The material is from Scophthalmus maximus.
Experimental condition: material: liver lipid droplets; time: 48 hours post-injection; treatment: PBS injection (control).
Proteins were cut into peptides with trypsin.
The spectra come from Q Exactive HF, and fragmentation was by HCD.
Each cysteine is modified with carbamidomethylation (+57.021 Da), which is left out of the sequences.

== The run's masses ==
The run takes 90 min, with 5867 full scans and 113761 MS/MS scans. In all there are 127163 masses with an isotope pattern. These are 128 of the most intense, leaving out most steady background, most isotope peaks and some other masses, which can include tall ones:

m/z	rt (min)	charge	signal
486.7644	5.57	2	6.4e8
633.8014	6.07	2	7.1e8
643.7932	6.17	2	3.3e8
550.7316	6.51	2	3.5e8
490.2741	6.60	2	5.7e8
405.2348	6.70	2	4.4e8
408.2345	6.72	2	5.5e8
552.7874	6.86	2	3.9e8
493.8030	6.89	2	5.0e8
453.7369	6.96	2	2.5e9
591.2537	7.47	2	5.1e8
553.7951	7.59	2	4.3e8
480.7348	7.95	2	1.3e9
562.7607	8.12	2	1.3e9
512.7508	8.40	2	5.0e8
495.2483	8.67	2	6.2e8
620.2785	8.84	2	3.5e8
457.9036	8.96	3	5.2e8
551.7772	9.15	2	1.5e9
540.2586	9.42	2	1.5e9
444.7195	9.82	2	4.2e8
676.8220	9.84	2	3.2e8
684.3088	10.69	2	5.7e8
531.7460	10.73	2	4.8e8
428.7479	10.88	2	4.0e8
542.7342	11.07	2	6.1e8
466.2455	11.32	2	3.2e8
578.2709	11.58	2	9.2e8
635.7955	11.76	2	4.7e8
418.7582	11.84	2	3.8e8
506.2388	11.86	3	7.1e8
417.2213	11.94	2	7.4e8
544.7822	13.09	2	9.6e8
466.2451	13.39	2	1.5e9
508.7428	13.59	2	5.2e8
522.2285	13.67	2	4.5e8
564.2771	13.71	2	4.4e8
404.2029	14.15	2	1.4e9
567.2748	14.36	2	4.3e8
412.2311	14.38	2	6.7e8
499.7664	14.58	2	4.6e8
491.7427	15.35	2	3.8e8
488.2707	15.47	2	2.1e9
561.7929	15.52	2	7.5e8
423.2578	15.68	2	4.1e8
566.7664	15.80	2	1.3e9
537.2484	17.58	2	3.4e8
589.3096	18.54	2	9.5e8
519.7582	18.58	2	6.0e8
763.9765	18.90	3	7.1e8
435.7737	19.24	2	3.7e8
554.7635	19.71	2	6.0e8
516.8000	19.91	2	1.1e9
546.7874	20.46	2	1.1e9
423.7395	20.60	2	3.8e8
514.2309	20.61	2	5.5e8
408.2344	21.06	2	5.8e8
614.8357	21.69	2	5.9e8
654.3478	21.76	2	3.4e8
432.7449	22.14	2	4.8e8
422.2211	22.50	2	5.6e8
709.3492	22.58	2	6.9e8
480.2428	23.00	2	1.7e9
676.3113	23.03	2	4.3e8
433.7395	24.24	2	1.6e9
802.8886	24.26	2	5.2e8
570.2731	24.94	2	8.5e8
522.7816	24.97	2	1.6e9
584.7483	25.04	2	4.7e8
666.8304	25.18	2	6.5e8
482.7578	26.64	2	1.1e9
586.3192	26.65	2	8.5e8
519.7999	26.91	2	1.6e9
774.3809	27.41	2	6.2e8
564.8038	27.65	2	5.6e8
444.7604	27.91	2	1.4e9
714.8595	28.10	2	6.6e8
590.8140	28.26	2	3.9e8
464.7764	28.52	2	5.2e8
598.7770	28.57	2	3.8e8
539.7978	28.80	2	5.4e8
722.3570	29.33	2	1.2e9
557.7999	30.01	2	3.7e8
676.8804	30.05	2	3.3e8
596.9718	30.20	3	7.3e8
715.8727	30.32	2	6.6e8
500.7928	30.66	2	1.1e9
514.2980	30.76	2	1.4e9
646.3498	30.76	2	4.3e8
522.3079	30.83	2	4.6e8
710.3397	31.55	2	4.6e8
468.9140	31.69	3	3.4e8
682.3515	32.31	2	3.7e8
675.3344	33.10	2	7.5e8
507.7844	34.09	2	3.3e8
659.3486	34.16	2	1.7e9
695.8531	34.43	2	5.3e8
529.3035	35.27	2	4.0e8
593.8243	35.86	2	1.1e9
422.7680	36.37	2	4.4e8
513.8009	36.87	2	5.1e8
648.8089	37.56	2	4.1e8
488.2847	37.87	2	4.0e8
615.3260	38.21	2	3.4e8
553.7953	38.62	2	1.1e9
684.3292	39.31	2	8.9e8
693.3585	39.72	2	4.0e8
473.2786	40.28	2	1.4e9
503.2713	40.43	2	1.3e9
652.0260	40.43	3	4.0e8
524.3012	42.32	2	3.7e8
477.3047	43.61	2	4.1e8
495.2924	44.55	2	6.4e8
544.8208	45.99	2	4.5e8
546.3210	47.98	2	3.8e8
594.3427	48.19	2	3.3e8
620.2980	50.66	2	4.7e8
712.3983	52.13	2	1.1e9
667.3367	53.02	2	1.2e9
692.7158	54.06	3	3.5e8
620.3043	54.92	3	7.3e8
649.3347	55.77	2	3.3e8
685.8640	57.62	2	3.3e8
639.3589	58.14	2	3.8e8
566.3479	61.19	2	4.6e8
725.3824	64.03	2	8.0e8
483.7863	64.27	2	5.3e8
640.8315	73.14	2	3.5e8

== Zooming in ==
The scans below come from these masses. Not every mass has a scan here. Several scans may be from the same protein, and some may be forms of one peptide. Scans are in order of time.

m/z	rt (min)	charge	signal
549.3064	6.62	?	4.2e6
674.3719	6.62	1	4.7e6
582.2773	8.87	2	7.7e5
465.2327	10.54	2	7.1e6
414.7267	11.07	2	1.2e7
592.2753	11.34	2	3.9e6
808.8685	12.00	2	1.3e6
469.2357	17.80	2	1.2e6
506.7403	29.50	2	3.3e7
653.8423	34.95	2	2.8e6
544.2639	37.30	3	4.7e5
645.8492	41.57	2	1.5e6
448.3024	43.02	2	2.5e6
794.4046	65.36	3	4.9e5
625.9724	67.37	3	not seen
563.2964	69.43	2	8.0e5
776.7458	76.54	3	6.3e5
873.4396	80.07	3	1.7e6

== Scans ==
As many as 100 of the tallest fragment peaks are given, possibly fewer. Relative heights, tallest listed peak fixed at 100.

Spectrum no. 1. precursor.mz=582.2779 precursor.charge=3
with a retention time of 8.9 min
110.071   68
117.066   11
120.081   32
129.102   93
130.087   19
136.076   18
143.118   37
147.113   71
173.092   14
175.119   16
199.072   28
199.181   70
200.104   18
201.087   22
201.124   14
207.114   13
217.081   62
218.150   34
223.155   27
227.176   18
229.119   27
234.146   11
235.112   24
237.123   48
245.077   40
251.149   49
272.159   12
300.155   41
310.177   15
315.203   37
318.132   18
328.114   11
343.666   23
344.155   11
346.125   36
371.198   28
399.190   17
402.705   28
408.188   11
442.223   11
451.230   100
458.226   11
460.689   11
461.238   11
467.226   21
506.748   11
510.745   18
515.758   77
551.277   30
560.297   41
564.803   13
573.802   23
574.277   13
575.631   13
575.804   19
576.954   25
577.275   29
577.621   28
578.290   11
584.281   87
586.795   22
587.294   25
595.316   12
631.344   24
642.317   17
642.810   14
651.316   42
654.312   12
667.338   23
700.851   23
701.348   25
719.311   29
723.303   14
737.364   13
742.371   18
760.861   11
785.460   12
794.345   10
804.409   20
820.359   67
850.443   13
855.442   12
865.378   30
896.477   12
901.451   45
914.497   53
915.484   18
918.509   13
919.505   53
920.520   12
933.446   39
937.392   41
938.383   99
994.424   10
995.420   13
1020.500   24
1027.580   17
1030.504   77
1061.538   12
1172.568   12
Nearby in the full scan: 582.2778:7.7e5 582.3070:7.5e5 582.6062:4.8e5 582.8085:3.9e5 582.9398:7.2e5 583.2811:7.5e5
Annotation:
- y1-H2O+, 129.102
- y1-NH3+, 130.087
- y1+, 147.113
- b2-NH3+, 199.072
- y2-NH3+, 201.124
- y2+, 218.150
- int VEA, 300.155
- b3-NH3+, 328.114
- y7++, 402.705
- y4-H2O+, 458.226
- y8++, 467.226
- y9-H2O++, 506.748
- y9++, 515.758
- y10++, 551.277
- y11-NH3++, 578.290
- y11++, 586.795
- y5-NH3+, 587.294
- y12-H2O++, 642.317
- y12-NH3++, 642.810
- y12++, 651.316
- y13++, 700.851
- y13++ isotope, 701.348
- y7+, 804.409
- y8+, 933.446
- y9+, 1030.504
- y11+, 1172.568
Top hit: TNEVEAAPEEAKEEAK
Reliability: 99%
From: High-mobility group nucleosome binding domain 1-like (SMAX5B_018925, A0A2U9C878)

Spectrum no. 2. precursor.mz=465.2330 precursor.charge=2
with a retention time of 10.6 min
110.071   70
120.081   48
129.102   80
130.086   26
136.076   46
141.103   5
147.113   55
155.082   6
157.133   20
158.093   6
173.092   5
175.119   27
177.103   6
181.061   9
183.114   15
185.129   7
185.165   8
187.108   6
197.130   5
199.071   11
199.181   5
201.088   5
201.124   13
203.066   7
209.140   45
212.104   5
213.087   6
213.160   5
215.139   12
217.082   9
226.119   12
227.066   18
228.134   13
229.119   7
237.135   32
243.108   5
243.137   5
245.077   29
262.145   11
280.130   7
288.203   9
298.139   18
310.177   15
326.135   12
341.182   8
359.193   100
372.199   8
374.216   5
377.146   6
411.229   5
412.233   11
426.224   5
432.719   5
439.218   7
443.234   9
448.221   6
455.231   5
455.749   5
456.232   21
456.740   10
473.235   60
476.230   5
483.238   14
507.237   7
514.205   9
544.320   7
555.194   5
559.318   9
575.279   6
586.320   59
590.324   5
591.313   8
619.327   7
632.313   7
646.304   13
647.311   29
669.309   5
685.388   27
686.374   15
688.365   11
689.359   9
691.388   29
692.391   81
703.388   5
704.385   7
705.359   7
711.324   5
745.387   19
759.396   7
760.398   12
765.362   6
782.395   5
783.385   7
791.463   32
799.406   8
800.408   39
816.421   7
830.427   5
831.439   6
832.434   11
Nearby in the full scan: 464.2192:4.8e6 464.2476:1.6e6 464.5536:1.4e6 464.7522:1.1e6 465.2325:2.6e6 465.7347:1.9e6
Annotation:
- y1-H2O+, 129.102
- y1-NH3+, 130.086
- y1+, 147.113
- a2+, 217.082
- b2-H2O+, 227.066
- b2+, 245.077
- b3-H2O+, 326.135
- y3-H2O+, 341.182
- y3+, 359.193
- b4-H2O+, 439.218
- precursor-H2O++, 456.232
- y4+, 473.235
- y5+, 586.320
- y6+, 685.388
- y7-NH3+, 783.385
- y7+, 800.408
Top hit: EDVLNPDK
Reliability: 99%
From: Cytochrome b-c1 complex subunit Rieske, mitochondrial (F2P81_004920, A0A2U9BDP9)

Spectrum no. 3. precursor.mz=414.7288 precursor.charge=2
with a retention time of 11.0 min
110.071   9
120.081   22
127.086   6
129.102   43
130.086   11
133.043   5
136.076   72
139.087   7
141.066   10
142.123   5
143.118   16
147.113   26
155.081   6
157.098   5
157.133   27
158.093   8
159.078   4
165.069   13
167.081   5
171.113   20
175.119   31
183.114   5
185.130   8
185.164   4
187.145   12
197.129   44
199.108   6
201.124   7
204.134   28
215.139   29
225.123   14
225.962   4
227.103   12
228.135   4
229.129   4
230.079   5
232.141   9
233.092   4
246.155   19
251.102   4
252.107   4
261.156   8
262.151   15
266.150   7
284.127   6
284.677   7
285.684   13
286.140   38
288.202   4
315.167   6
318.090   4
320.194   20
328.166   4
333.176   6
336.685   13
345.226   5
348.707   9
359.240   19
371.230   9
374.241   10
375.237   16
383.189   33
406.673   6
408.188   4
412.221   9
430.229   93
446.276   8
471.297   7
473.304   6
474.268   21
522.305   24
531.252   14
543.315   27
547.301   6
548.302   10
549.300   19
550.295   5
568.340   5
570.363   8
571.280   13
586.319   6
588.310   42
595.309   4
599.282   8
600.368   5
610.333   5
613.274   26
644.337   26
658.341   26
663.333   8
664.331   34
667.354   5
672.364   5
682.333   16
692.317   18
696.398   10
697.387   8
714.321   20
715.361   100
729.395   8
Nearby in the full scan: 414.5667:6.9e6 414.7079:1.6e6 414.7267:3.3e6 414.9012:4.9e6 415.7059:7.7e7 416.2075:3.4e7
Annotation:
- y1-H2O+, 129.102
- y1-NH3+, 130.086
- a2+, 143.118
- y1+, 147.113
- b2+, 171.113
- y2+, 204.134
- b3+, 286.140
- y3-H2O+, 315.167
- y3+, 333.176
- y4-H2O+, 412.221
- y4+, 430.229
- y5+, 543.315
- y6+, 658.341
- b7-H2O+, 664.331
- y7+, 715.361
Top hit: LGDIPEGK
Reliability: 99%
From: Cytochrome b-c1 complex subunit Rieske, mitochondrial (F2P81_004920, A0A2U9BDP9)

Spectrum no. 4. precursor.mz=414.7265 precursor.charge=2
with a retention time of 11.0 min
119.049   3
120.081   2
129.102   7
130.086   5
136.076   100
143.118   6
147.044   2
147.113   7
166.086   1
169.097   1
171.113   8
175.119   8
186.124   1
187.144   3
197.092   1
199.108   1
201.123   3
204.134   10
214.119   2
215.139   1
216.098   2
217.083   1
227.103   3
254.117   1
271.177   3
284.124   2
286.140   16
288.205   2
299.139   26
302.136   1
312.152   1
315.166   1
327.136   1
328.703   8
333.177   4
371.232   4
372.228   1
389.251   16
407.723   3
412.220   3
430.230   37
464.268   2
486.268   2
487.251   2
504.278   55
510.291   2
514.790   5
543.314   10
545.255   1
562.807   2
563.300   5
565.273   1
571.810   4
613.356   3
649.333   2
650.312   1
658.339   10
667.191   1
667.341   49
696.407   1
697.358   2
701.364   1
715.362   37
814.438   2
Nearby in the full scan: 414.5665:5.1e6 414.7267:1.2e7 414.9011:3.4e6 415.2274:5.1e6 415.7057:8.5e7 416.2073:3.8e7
Same precursor as scan 3 and at about the same time. Shared peaks include scan 3's b3+, y1+, y2+, y3+, y4+, y5+, y6+ and y7+.
Annotation:
- y1-H2O+, 129.102
- y1-NH3+, 130.086
- a2+, 143.118
- y1+, 147.113
- b2+, 171.113
- y2-H2O+, 186.124
- y2+, 204.134
- int PEG, 284.124
- b3+, 286.140
- y3-H2O+, 315.166
- y3+, 333.177
- y4-H2O+, 412.220
- y4+, 430.230
- y5+, 543.314
- y6+, 658.339
- y7-H2O+, 697.358
- y7+, 715.362
Top hit: LGDIPEGK
Reliability: 99%
From: Cytochrome b-c1 complex subunit Rieske, mitochondrial (F2P81_004920, A0A2U9BDP9)

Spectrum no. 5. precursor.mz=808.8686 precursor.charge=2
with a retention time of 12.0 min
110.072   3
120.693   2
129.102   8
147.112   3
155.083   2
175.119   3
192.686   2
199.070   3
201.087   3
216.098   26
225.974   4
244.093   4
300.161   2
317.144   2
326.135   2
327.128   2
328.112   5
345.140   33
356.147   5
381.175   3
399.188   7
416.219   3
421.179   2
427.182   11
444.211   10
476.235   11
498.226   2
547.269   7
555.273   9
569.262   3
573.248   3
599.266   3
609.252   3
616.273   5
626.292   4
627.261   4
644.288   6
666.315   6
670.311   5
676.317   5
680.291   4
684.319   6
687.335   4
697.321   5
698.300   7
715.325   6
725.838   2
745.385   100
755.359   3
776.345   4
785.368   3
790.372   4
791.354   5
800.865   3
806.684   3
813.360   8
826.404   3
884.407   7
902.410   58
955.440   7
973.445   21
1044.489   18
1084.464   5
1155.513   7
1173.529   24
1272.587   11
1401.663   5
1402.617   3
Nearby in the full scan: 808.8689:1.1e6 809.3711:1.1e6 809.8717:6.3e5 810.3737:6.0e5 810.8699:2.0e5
Against scan 1, the neutral mass is about 128.09 Da lighter. Moved by the same mass: that scan's y7+ to 676.317 (y6+ here), y9+ to 902.410 (y8+ here), y11+ to 1044.489 (y10+ here).
Annotation:
- b2-NH3+, 199.070
- y2-H2O+, 201.087
- b2+, 216.098
- int NE, 244.093
- a3+, 317.144
- b3-H2O+, 327.128
- b3-NH3+, 328.112
- b3+, 345.140
- int PEE, 356.147
- b4-NH3+, 427.182
- b4+, 444.211
- y4+, 476.235
- y5+, 547.269
- int PEEAK, 555.273
- b5+, 573.248
- b12-H2O++, 626.292
- b6-NH3+, 627.261
- b6+, 644.288
- y6+, 676.317
- int PEEAKE, 684.319
- a7+, 687.335
- b7-H2O+, 697.321
- b7-NH3+, 698.300
- b7+, 715.325
- y8-H2O+, 884.407
- y8+, 902.410
- y9-H2O+, 955.440
- y9+, 973.445
- y10+, 1044.489
- y11-H2O+, 1155.513
- y11+, 1173.529
- y12+, 1272.587
Top hit: TNEVEAAPEEAKEEA
Reliability: 99%
From: High-mobility group nucleosome binding domain 1-like (SMAX5B_018925, A0A2U9C878)

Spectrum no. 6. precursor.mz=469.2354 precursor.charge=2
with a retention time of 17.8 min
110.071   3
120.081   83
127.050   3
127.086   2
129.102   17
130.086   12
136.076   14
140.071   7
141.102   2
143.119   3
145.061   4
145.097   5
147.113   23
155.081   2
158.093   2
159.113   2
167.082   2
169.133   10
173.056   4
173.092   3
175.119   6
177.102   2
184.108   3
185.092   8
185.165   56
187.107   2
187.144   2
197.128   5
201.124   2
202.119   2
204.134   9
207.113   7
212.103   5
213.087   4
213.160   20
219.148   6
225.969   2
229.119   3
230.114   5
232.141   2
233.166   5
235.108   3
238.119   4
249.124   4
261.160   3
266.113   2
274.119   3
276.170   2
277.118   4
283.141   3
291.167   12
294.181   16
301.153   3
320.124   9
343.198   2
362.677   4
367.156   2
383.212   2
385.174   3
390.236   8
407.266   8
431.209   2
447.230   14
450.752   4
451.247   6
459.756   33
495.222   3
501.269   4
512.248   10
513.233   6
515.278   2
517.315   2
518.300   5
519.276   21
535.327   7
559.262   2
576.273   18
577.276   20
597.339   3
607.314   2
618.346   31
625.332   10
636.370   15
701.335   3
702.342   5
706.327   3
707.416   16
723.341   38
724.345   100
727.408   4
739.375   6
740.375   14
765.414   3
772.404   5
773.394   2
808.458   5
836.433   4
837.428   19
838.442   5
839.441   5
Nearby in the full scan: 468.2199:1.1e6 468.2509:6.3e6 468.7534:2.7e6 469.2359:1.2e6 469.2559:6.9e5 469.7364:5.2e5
Annotation:
- immonium F, 120.081
- y1-H2O+, 129.102
- y1-NH3+, 130.086
- a2+, 145.061
- y1+, 147.113
- b2+, 173.056
- y2-NH3+, 187.107
- y2+, 204.134
- y3+, 291.167
- b3+, 320.124
- y7++, 383.212
- y4+, 390.236
- y5-H2O+, 501.269
- y5+, 519.276
- y6+, 618.346
- y7+, 765.414
Top hit: DGFVEVSGK
Reliability: 99%
From: Heat shock protein b8 (HSPB8, A0A8D3E140)
Probable second peptide in the scan: QTATQLFK (2+), giving b2+ 230.114, y2+ 294.181, b3+ 301.153, y3+ 407.266, y4+ 535.327, y5+ 636.370, y7+ 808.458

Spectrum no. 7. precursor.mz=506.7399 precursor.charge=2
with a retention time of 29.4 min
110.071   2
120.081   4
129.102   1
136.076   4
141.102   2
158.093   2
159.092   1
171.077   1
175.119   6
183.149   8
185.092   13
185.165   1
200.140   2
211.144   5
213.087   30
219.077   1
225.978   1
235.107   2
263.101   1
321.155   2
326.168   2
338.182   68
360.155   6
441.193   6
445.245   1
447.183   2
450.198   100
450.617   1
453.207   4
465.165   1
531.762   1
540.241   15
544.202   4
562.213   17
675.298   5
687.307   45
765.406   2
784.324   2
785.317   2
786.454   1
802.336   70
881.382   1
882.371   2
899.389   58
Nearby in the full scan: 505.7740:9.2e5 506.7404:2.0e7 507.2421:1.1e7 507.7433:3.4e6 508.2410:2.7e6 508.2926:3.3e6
Annotation:
- immonium F, 120.081
- immonium Y, 136.076
- y1-NH3+, 158.093
- y1+, 175.119
- a2+, 183.149
- int PD-CO, 185.092
- b2+, 211.144
- int PD, 213.087
- int FS, 235.107
- int DF, 263.101
- y2-NH3+, 321.155
- b3+, 326.168
- y2+, 338.182
- int PDF, 360.155
- y7-H2O++, 441.193
- y7++, 450.198
- y3+, 453.207
- y4+, 540.241
- int PDFSD, 562.213
- b6+, 675.298
- y5+, 687.307
- y6-H2O+, 784.324
- y6-NH3+, 785.317
- y6+, 802.336
- y7-H2O+, 881.382
- y7-NH3+, 882.371
- y7+, 899.389
Top hit: IPDFSDYR
Reliability: 99%
From: Cytochrome b-c1 complex subunit Rieske, mitochondrial (F2P81_004920, A0A2U9BDP9)

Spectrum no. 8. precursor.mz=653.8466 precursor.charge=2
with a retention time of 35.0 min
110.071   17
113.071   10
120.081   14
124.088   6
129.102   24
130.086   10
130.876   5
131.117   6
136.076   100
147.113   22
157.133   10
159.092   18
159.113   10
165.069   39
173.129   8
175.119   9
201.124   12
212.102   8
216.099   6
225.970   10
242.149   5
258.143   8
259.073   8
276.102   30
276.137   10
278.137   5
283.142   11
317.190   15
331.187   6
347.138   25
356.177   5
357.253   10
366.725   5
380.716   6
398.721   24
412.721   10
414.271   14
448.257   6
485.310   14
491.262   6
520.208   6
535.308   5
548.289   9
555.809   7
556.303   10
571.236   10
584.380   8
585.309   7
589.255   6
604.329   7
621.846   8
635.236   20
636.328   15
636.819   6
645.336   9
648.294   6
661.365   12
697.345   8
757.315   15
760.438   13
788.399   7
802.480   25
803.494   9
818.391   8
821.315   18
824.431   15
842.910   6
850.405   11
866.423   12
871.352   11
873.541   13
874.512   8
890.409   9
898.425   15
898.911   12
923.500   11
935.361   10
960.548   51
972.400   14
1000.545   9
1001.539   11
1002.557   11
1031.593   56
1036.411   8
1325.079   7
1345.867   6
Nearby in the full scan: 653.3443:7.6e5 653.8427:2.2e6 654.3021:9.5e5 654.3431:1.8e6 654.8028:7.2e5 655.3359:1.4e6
Annotation:
- immonium F, 120.081
- y1-H2O+, 129.102
- y1-NH3+, 130.086
- y1+, 147.113
- b2-CH4SO+, 212.102
- int AVA, 242.149
- b2-NH3+, 259.073
- b2+, 276.102
- b3-CH4SO+, 283.142
- b3+, 347.138
- y3+, 357.253
- y4+, 414.271
- y5+, 485.310
- y6+, 584.380
- precursor-CH4SO++, 621.846
- precursor-NH3++, 645.336
- y8+, 802.480
- y10+, 960.548
- y11+, 1031.593
Top hit: M[+15.9949]QASAFAVAGPLK
Reliability: 99%
From: Cytochrome b-c1 complex subunit Rieske, mitochondrial (F2P81_004920, A0A2U9BDP9)

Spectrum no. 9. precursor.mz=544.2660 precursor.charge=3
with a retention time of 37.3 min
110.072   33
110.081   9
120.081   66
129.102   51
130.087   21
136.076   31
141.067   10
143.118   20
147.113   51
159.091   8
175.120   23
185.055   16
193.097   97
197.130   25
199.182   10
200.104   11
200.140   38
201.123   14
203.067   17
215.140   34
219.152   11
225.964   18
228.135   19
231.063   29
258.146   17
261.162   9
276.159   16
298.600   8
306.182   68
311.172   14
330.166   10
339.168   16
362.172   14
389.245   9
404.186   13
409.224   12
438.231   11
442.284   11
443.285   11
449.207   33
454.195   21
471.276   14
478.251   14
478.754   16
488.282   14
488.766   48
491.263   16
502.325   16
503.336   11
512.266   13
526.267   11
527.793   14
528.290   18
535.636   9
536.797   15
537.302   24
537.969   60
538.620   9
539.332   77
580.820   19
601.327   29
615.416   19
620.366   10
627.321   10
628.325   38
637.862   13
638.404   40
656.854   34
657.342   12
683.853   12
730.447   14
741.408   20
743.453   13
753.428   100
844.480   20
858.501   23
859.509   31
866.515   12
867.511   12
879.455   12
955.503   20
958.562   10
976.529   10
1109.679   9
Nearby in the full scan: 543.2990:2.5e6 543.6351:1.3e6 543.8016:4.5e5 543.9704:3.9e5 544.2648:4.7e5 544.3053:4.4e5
Annotation:
- immonium H, 110.072
- immonium F, 120.081
- y1+, 175.120
- a2+, 203.067
- b2+, 231.063
- y8++, 478.251
- y8++ isotope, 478.754
- y4+, 491.263
- y9++, 527.793
- y9++ isotope, 528.290
- y10++, 601.327
- y5+, 628.325
- y11-NH3++, 656.854
- y6+, 741.408
- y8+, 955.503
Top hit: DDAQFVDVLHTNTR
Reliability: 99%
From: Lipoprotein lipase (SMAX5B_022570, A0A2U9C5Z3)

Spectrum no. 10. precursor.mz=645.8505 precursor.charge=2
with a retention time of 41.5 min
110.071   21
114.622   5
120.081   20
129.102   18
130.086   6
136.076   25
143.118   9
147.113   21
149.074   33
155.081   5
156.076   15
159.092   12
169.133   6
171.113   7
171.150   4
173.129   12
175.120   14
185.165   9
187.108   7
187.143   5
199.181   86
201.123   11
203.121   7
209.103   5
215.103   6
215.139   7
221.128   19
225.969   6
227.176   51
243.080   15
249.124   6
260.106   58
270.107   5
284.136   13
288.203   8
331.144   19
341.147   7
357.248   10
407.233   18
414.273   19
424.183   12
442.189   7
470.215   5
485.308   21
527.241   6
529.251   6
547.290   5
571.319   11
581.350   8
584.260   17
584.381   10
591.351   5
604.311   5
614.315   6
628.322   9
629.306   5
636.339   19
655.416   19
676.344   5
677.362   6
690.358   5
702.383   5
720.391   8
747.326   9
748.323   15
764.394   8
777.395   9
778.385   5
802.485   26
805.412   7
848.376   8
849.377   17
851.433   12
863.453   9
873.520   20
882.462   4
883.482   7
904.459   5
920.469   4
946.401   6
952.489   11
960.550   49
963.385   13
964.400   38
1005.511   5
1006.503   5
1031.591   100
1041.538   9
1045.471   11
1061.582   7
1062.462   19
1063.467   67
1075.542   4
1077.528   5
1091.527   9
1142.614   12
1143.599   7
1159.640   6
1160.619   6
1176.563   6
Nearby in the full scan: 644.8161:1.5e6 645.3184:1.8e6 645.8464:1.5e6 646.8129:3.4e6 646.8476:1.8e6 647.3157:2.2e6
Compared with scan 8, the neutral mass is about 15.99 Da lighter. The peaks in common include scan 8's y1+, y3+, y4+, y5+, y6+, y8+, y10+ and y11+. Moved by the same mass: that scan's b2+ to 260.106, b3+ to 331.144.
Annotation:
- immonium F, 120.081
- y1-H2O+, 129.102
- y1-NH3+, 130.086
- y1+, 147.113
- b2-NH3+, 243.080
- b2+, 260.106
- b3+, 331.144
- y3+, 357.248
- y4+, 414.273
- y5+, 485.308
- y12-H2O++, 571.319
- y6+, 584.381
- y7+, 655.416
- y8+, 802.485
- y9+, 873.520
- y10+, 960.550
- y11+, 1031.591
- y12-NH3+, 1142.614
- y12+, 1159.640
Top hit: MQASAFAVAGPLK
Reliability: 99%
From: Cytochrome b-c1 complex subunit Rieske, mitochondrial (F2P81_004920, A0A2U9BDP9)

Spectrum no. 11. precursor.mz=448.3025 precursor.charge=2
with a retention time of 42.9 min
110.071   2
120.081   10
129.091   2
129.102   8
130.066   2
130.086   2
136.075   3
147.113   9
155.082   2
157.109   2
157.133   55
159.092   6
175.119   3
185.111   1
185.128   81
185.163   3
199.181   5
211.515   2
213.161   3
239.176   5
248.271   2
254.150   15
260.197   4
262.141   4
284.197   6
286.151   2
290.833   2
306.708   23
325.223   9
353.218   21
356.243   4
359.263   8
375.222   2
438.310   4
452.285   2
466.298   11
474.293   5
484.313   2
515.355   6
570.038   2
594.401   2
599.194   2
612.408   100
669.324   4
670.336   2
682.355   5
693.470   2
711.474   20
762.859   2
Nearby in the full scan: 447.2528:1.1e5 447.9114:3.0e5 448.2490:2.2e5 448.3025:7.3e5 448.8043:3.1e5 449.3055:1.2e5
Annotation:
- y1-H2O+, 129.102
- y1-NH3+, 130.086
- y1+, 147.113
- int PG, 155.082
- a2+, 157.133
- b2+, 185.128
- int LV-CO, 185.163
- int LV, 213.161
- int VPG, 254.150
- y2+, 260.197
- b3+, 284.197
- y6++, 306.708
- int VPGV, 353.218
- y7++, 356.243
- y3+, 359.263
- y5+, 515.355
- y6+, 612.408
- y7+, 711.474
Top hit: ALVPGVVLK
Reliability: 99%
From: Cytochrome b-c1 complex subunit Rieske, mitochondrial (F2P81_004920, A0A2U9BDP9)

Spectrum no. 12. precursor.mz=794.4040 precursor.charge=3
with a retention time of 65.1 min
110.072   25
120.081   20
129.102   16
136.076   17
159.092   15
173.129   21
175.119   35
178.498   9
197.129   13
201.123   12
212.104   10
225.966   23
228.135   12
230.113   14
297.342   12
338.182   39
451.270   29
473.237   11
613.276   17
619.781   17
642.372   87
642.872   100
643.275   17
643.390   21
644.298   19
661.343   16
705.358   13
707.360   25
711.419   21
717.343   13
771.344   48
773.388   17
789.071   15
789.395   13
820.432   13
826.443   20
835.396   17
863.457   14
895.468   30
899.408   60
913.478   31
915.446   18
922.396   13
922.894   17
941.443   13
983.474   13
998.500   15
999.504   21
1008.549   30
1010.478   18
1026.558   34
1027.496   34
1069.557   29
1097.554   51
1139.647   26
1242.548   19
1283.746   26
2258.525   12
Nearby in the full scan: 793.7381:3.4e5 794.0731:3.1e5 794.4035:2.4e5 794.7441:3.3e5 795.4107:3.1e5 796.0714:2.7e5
Annotation:
- immonium H, 110.072
- immonium F, 120.081
- immonium Y, 136.076
- a2+, 173.129
- y1+, 175.119
- b2+, 201.123
- int TQ-H2O, 212.104
- int LN, 228.135
- int TQ, 230.113
- b3+, 338.182
- b4+, 451.270
- y10-NH3++, 613.276
- b6+, 711.419
- y6+, 771.344
- b7+, 826.443
- b8-H2O+, 895.468
- y7+, 899.408
- b8+, 913.478
- b9-H2O+, 1008.549
- b9+, 1026.558
- b10+, 1139.647
- y10+, 1242.548
Top hit: SIHLFIDSLLNTQQQSM[+15.9949]AYR
Reliability: 99%
From: Lipoprotein lipase (SMAX5B_022570, A0A2U9C5Z3)

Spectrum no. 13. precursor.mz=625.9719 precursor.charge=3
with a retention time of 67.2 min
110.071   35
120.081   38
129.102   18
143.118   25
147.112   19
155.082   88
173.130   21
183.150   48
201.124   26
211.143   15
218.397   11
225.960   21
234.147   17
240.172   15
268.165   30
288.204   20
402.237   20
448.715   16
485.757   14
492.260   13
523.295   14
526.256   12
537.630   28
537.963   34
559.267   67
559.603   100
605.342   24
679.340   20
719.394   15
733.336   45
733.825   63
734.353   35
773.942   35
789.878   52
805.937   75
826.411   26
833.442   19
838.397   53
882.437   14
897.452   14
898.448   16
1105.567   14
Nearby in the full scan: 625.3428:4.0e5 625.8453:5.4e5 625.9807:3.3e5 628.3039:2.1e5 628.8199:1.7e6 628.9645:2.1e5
Annotation:
- immonium H, 110.071
- immonium F, 120.081
- a2+, 173.130
- b2+, 201.124
- y2+, 288.204
- y14+++, 559.267
- y14+++ isotope, 559.603
- y5+, 679.340
- y12++, 733.336
- y13++, 789.878
- y6+, 826.411
- y14++, 838.397
- y7+, 897.452
- y7+ isotope, 898.448
Top hit: LSPLEACAHAFFDELR
Reliability: 90%
From: [tau protein] kinase (F2P81_002088, A0A6A4TL60)

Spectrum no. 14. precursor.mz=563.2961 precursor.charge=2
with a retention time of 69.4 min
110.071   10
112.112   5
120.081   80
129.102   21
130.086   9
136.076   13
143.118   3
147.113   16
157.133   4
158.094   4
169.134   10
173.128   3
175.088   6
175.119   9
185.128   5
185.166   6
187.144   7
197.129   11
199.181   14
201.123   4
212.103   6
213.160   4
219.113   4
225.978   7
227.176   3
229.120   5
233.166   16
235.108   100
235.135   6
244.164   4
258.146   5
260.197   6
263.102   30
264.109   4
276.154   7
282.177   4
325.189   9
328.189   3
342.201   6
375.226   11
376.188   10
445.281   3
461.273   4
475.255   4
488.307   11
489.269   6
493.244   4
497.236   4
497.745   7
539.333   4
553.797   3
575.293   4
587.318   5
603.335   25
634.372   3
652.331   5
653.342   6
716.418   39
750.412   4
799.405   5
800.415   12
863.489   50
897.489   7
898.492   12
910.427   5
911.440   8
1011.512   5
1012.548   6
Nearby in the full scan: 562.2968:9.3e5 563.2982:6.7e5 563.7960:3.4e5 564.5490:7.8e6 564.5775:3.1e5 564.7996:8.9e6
Annotation:
- immonium F, 120.081
- y1-H2O+, 129.102
- y1-NH3+, 130.086
- y1+, 147.113
- int LV-CO, 185.166
- int ID-CO, 201.123
- int LV, 213.160
- int ID, 229.120
- a2+, 235.108
- y2-H2O+, 258.146
- b2+, 263.102
- y2+, 276.154
- int DLV, 328.189
- int IDL, 342.201
- y3+, 375.226
- int FID, 376.188
- y4+, 488.307
- int FIDL, 489.269
- y5+, 603.335
- y6+, 716.418
- y7+, 863.489
Top hit: DFFIDLVEK
Reliability: 99%
From: EGF-like domain-containing protein (F2P81_008072, A0A6A4T1A8)

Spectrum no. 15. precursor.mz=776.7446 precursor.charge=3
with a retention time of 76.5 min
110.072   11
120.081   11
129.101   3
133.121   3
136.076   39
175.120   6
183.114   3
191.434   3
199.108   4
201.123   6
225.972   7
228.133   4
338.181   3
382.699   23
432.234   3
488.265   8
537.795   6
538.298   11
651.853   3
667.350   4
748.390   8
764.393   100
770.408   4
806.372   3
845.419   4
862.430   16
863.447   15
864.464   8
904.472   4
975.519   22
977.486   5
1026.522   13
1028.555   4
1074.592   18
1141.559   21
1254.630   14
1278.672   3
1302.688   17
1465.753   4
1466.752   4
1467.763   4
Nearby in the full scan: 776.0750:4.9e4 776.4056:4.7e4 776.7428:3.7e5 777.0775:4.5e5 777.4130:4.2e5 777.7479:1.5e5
Annotation:
- immonium Y, 136.076
- y1+, 175.120
- int TV-H2O, 183.114
- int TV, 201.123
- int LN, 228.133
- y2+, 338.181
- y6++, 382.699
- y7++, 432.234
- b8++, 488.265
- b9++, 537.795
- y4+, 538.298
- b11++, 651.853
- y5+, 667.350
- b6+, 748.390
- y6+, 764.393
- b7-NH3+, 845.419
- b7+, 862.430
- y7+, 863.447
- b8+, 975.519
- y8+, 1026.522
- b9+, 1074.592
- y9+, 1141.559
- y10+, 1254.630
- b11+, 1302.688
- b12+, 1465.753
- b12+ isotope, 1466.752
- b12+ 2nd isotope, 1467.763
Top hit: KDEVYLNLVLDYVPETVYR
Reliability: 99%
From: [tau protein] kinase (F2P81_002088, A0A6A4TL60)

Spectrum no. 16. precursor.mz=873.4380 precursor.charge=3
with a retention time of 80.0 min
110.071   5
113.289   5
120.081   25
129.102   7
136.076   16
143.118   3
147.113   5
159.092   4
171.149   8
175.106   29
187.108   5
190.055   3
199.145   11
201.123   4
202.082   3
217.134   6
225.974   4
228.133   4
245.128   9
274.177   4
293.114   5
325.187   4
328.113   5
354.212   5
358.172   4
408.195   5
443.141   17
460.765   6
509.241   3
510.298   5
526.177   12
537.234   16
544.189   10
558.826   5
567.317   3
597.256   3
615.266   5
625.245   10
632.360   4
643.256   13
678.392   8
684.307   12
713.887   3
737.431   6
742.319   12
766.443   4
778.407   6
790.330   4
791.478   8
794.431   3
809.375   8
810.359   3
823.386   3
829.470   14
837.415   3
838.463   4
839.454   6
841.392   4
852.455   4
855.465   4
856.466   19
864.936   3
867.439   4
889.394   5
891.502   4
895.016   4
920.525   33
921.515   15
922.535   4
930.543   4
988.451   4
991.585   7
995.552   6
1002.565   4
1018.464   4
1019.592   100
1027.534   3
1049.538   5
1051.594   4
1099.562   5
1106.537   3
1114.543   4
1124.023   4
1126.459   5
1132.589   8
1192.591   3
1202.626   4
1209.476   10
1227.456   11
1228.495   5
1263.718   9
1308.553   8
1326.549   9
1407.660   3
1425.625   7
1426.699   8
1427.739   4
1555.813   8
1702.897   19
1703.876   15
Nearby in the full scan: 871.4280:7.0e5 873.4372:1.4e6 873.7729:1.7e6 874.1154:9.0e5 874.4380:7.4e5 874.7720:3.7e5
Annotation:
- immonium F, 120.081
- immonium Y, 136.076
- y2+, 175.106
- b5-H2O++, 217.134
- y3+, 274.177
- int PLN, 325.187
- int PDD, 328.113
- b4+, 354.212
- int PFY, 408.195
- int PDDD, 443.141
- b9++, 460.765
- b10++, 510.298
- int PFYE, 537.234
- int PDDDT, 544.189
- b11++, 558.826
- int PLNLE, 567.317
- b12++, 632.360
- int PDDDTV, 643.256
- b7+, 678.392
- int PFYEF, 684.307
- b13++, 713.887
- b14++, 778.407
- b8+, 791.478
- precursor-H2O+++, 867.439
- b9+, 920.525
- b10-NH3+, 1002.565
- b10+, 1019.592
- b20-H2O++, 1114.543
- b12+, 1263.718
- b14+, 1555.813
- b15+, 1702.897
Top hit: KGPAPLNLEVPFYEFPDDDTVVVG
Reliability: 99%
From: Cytochrome b-c1 complex subunit Rieske, mitochondrial (F2P81_004920, A0A2U9BDP9)

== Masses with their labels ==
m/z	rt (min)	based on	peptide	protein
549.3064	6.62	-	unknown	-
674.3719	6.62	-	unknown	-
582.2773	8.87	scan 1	TNEVEAAPEEAKEEAK	High-mobility group nucleosome binding domain 1-like (A0A2U9C878)
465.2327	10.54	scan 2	EDVLNPDK	Cytochrome b-c1 complex subunit Rieske, mitochondrial (A0A2U9BDP9)
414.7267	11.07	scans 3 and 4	LGDIPEGK	Cytochrome b-c1 complex subunit Rieske, mitochondrial (A0A2U9BDP9)
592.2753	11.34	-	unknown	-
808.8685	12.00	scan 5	TNEVEAAPEEAKEEA	High-mobility group nucleosome binding domain 1-like (A0A2U9C878)
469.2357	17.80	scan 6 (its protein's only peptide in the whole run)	DGFVEVSGK	HSPB8 (rests on one peptide)
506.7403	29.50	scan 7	IPDFSDYR	Cytochrome b-c1 complex subunit Rieske, mitochondrial (A0A2U9BDP9)
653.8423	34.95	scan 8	M[+15.9949]QASAFAVAGPLK	Cytochrome b-c1 complex subunit Rieske, mitochondrial (A0A2U9BDP9)
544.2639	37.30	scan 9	DDAQFVDVLHTNTR	Lipoprotein lipase (A0A2U9C5Z3)
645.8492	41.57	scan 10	MQASAFAVAGPLK	Cytochrome b-c1 complex subunit Rieske, mitochondrial (A0A2U9BDP9)
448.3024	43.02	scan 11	ALVPGVVLK	Cytochrome b-c1 complex subunit Rieske, mitochondrial (A0A2U9BDP9)
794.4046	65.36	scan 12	SIHLFIDSLLNTQQQSM[+15.9949]AYR	Lipoprotein lipase (A0A2U9C5Z3)
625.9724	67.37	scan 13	LSPLEACAHAFFDELR	[tau protein] kinase (A0A6A4TL60)
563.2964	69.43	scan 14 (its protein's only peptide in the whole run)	DFFIDLVEK	EGF-like domain-containing protein (A0A6A4T1A8) (rests on one peptide)
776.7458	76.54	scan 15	KDEVYLNLVLDYVPETVYR	[tau protein] kinase (A0A6A4TL60)
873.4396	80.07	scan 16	KGPAPLNLEVPFYEFPDDDTVVVG	Cytochrome b-c1 complex subunit Rieske, mitochondrial (A0A2U9BDP9)

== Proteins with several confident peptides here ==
- Scans 1 and 5: 2 peptides of High-mobility group nucleosome binding domain 1-like (SMAX5B_018925, A0A2U9C878). These scans cover residues 73-88 of its 90 residues.
- Scans 2, 3, 4, 7, 8, 10, 11 and 16: 6 peptides of Cytochrome b-c1 complex subunit Rieske, mitochondrial (F2P81_004920, A0A2U9BDP9). These scans cover residues 15-36, 84-91, 93-100, 155-162 and 250-273 of its 273 residues.
- Scans 9 and 12: 2 peptides of Lipoprotein lipase (SMAX5B_022570, A0A2U9C5Z3). These scans cover residues 1018-1031 and 1091-1110 of its 1313 residues.
- Scans 13 and 15: 2 peptides of [tau protein] kinase (F2P81_002088, A0A6A4TL60). These scans cover residues 150-168 and 356-371 of its 1321 residues.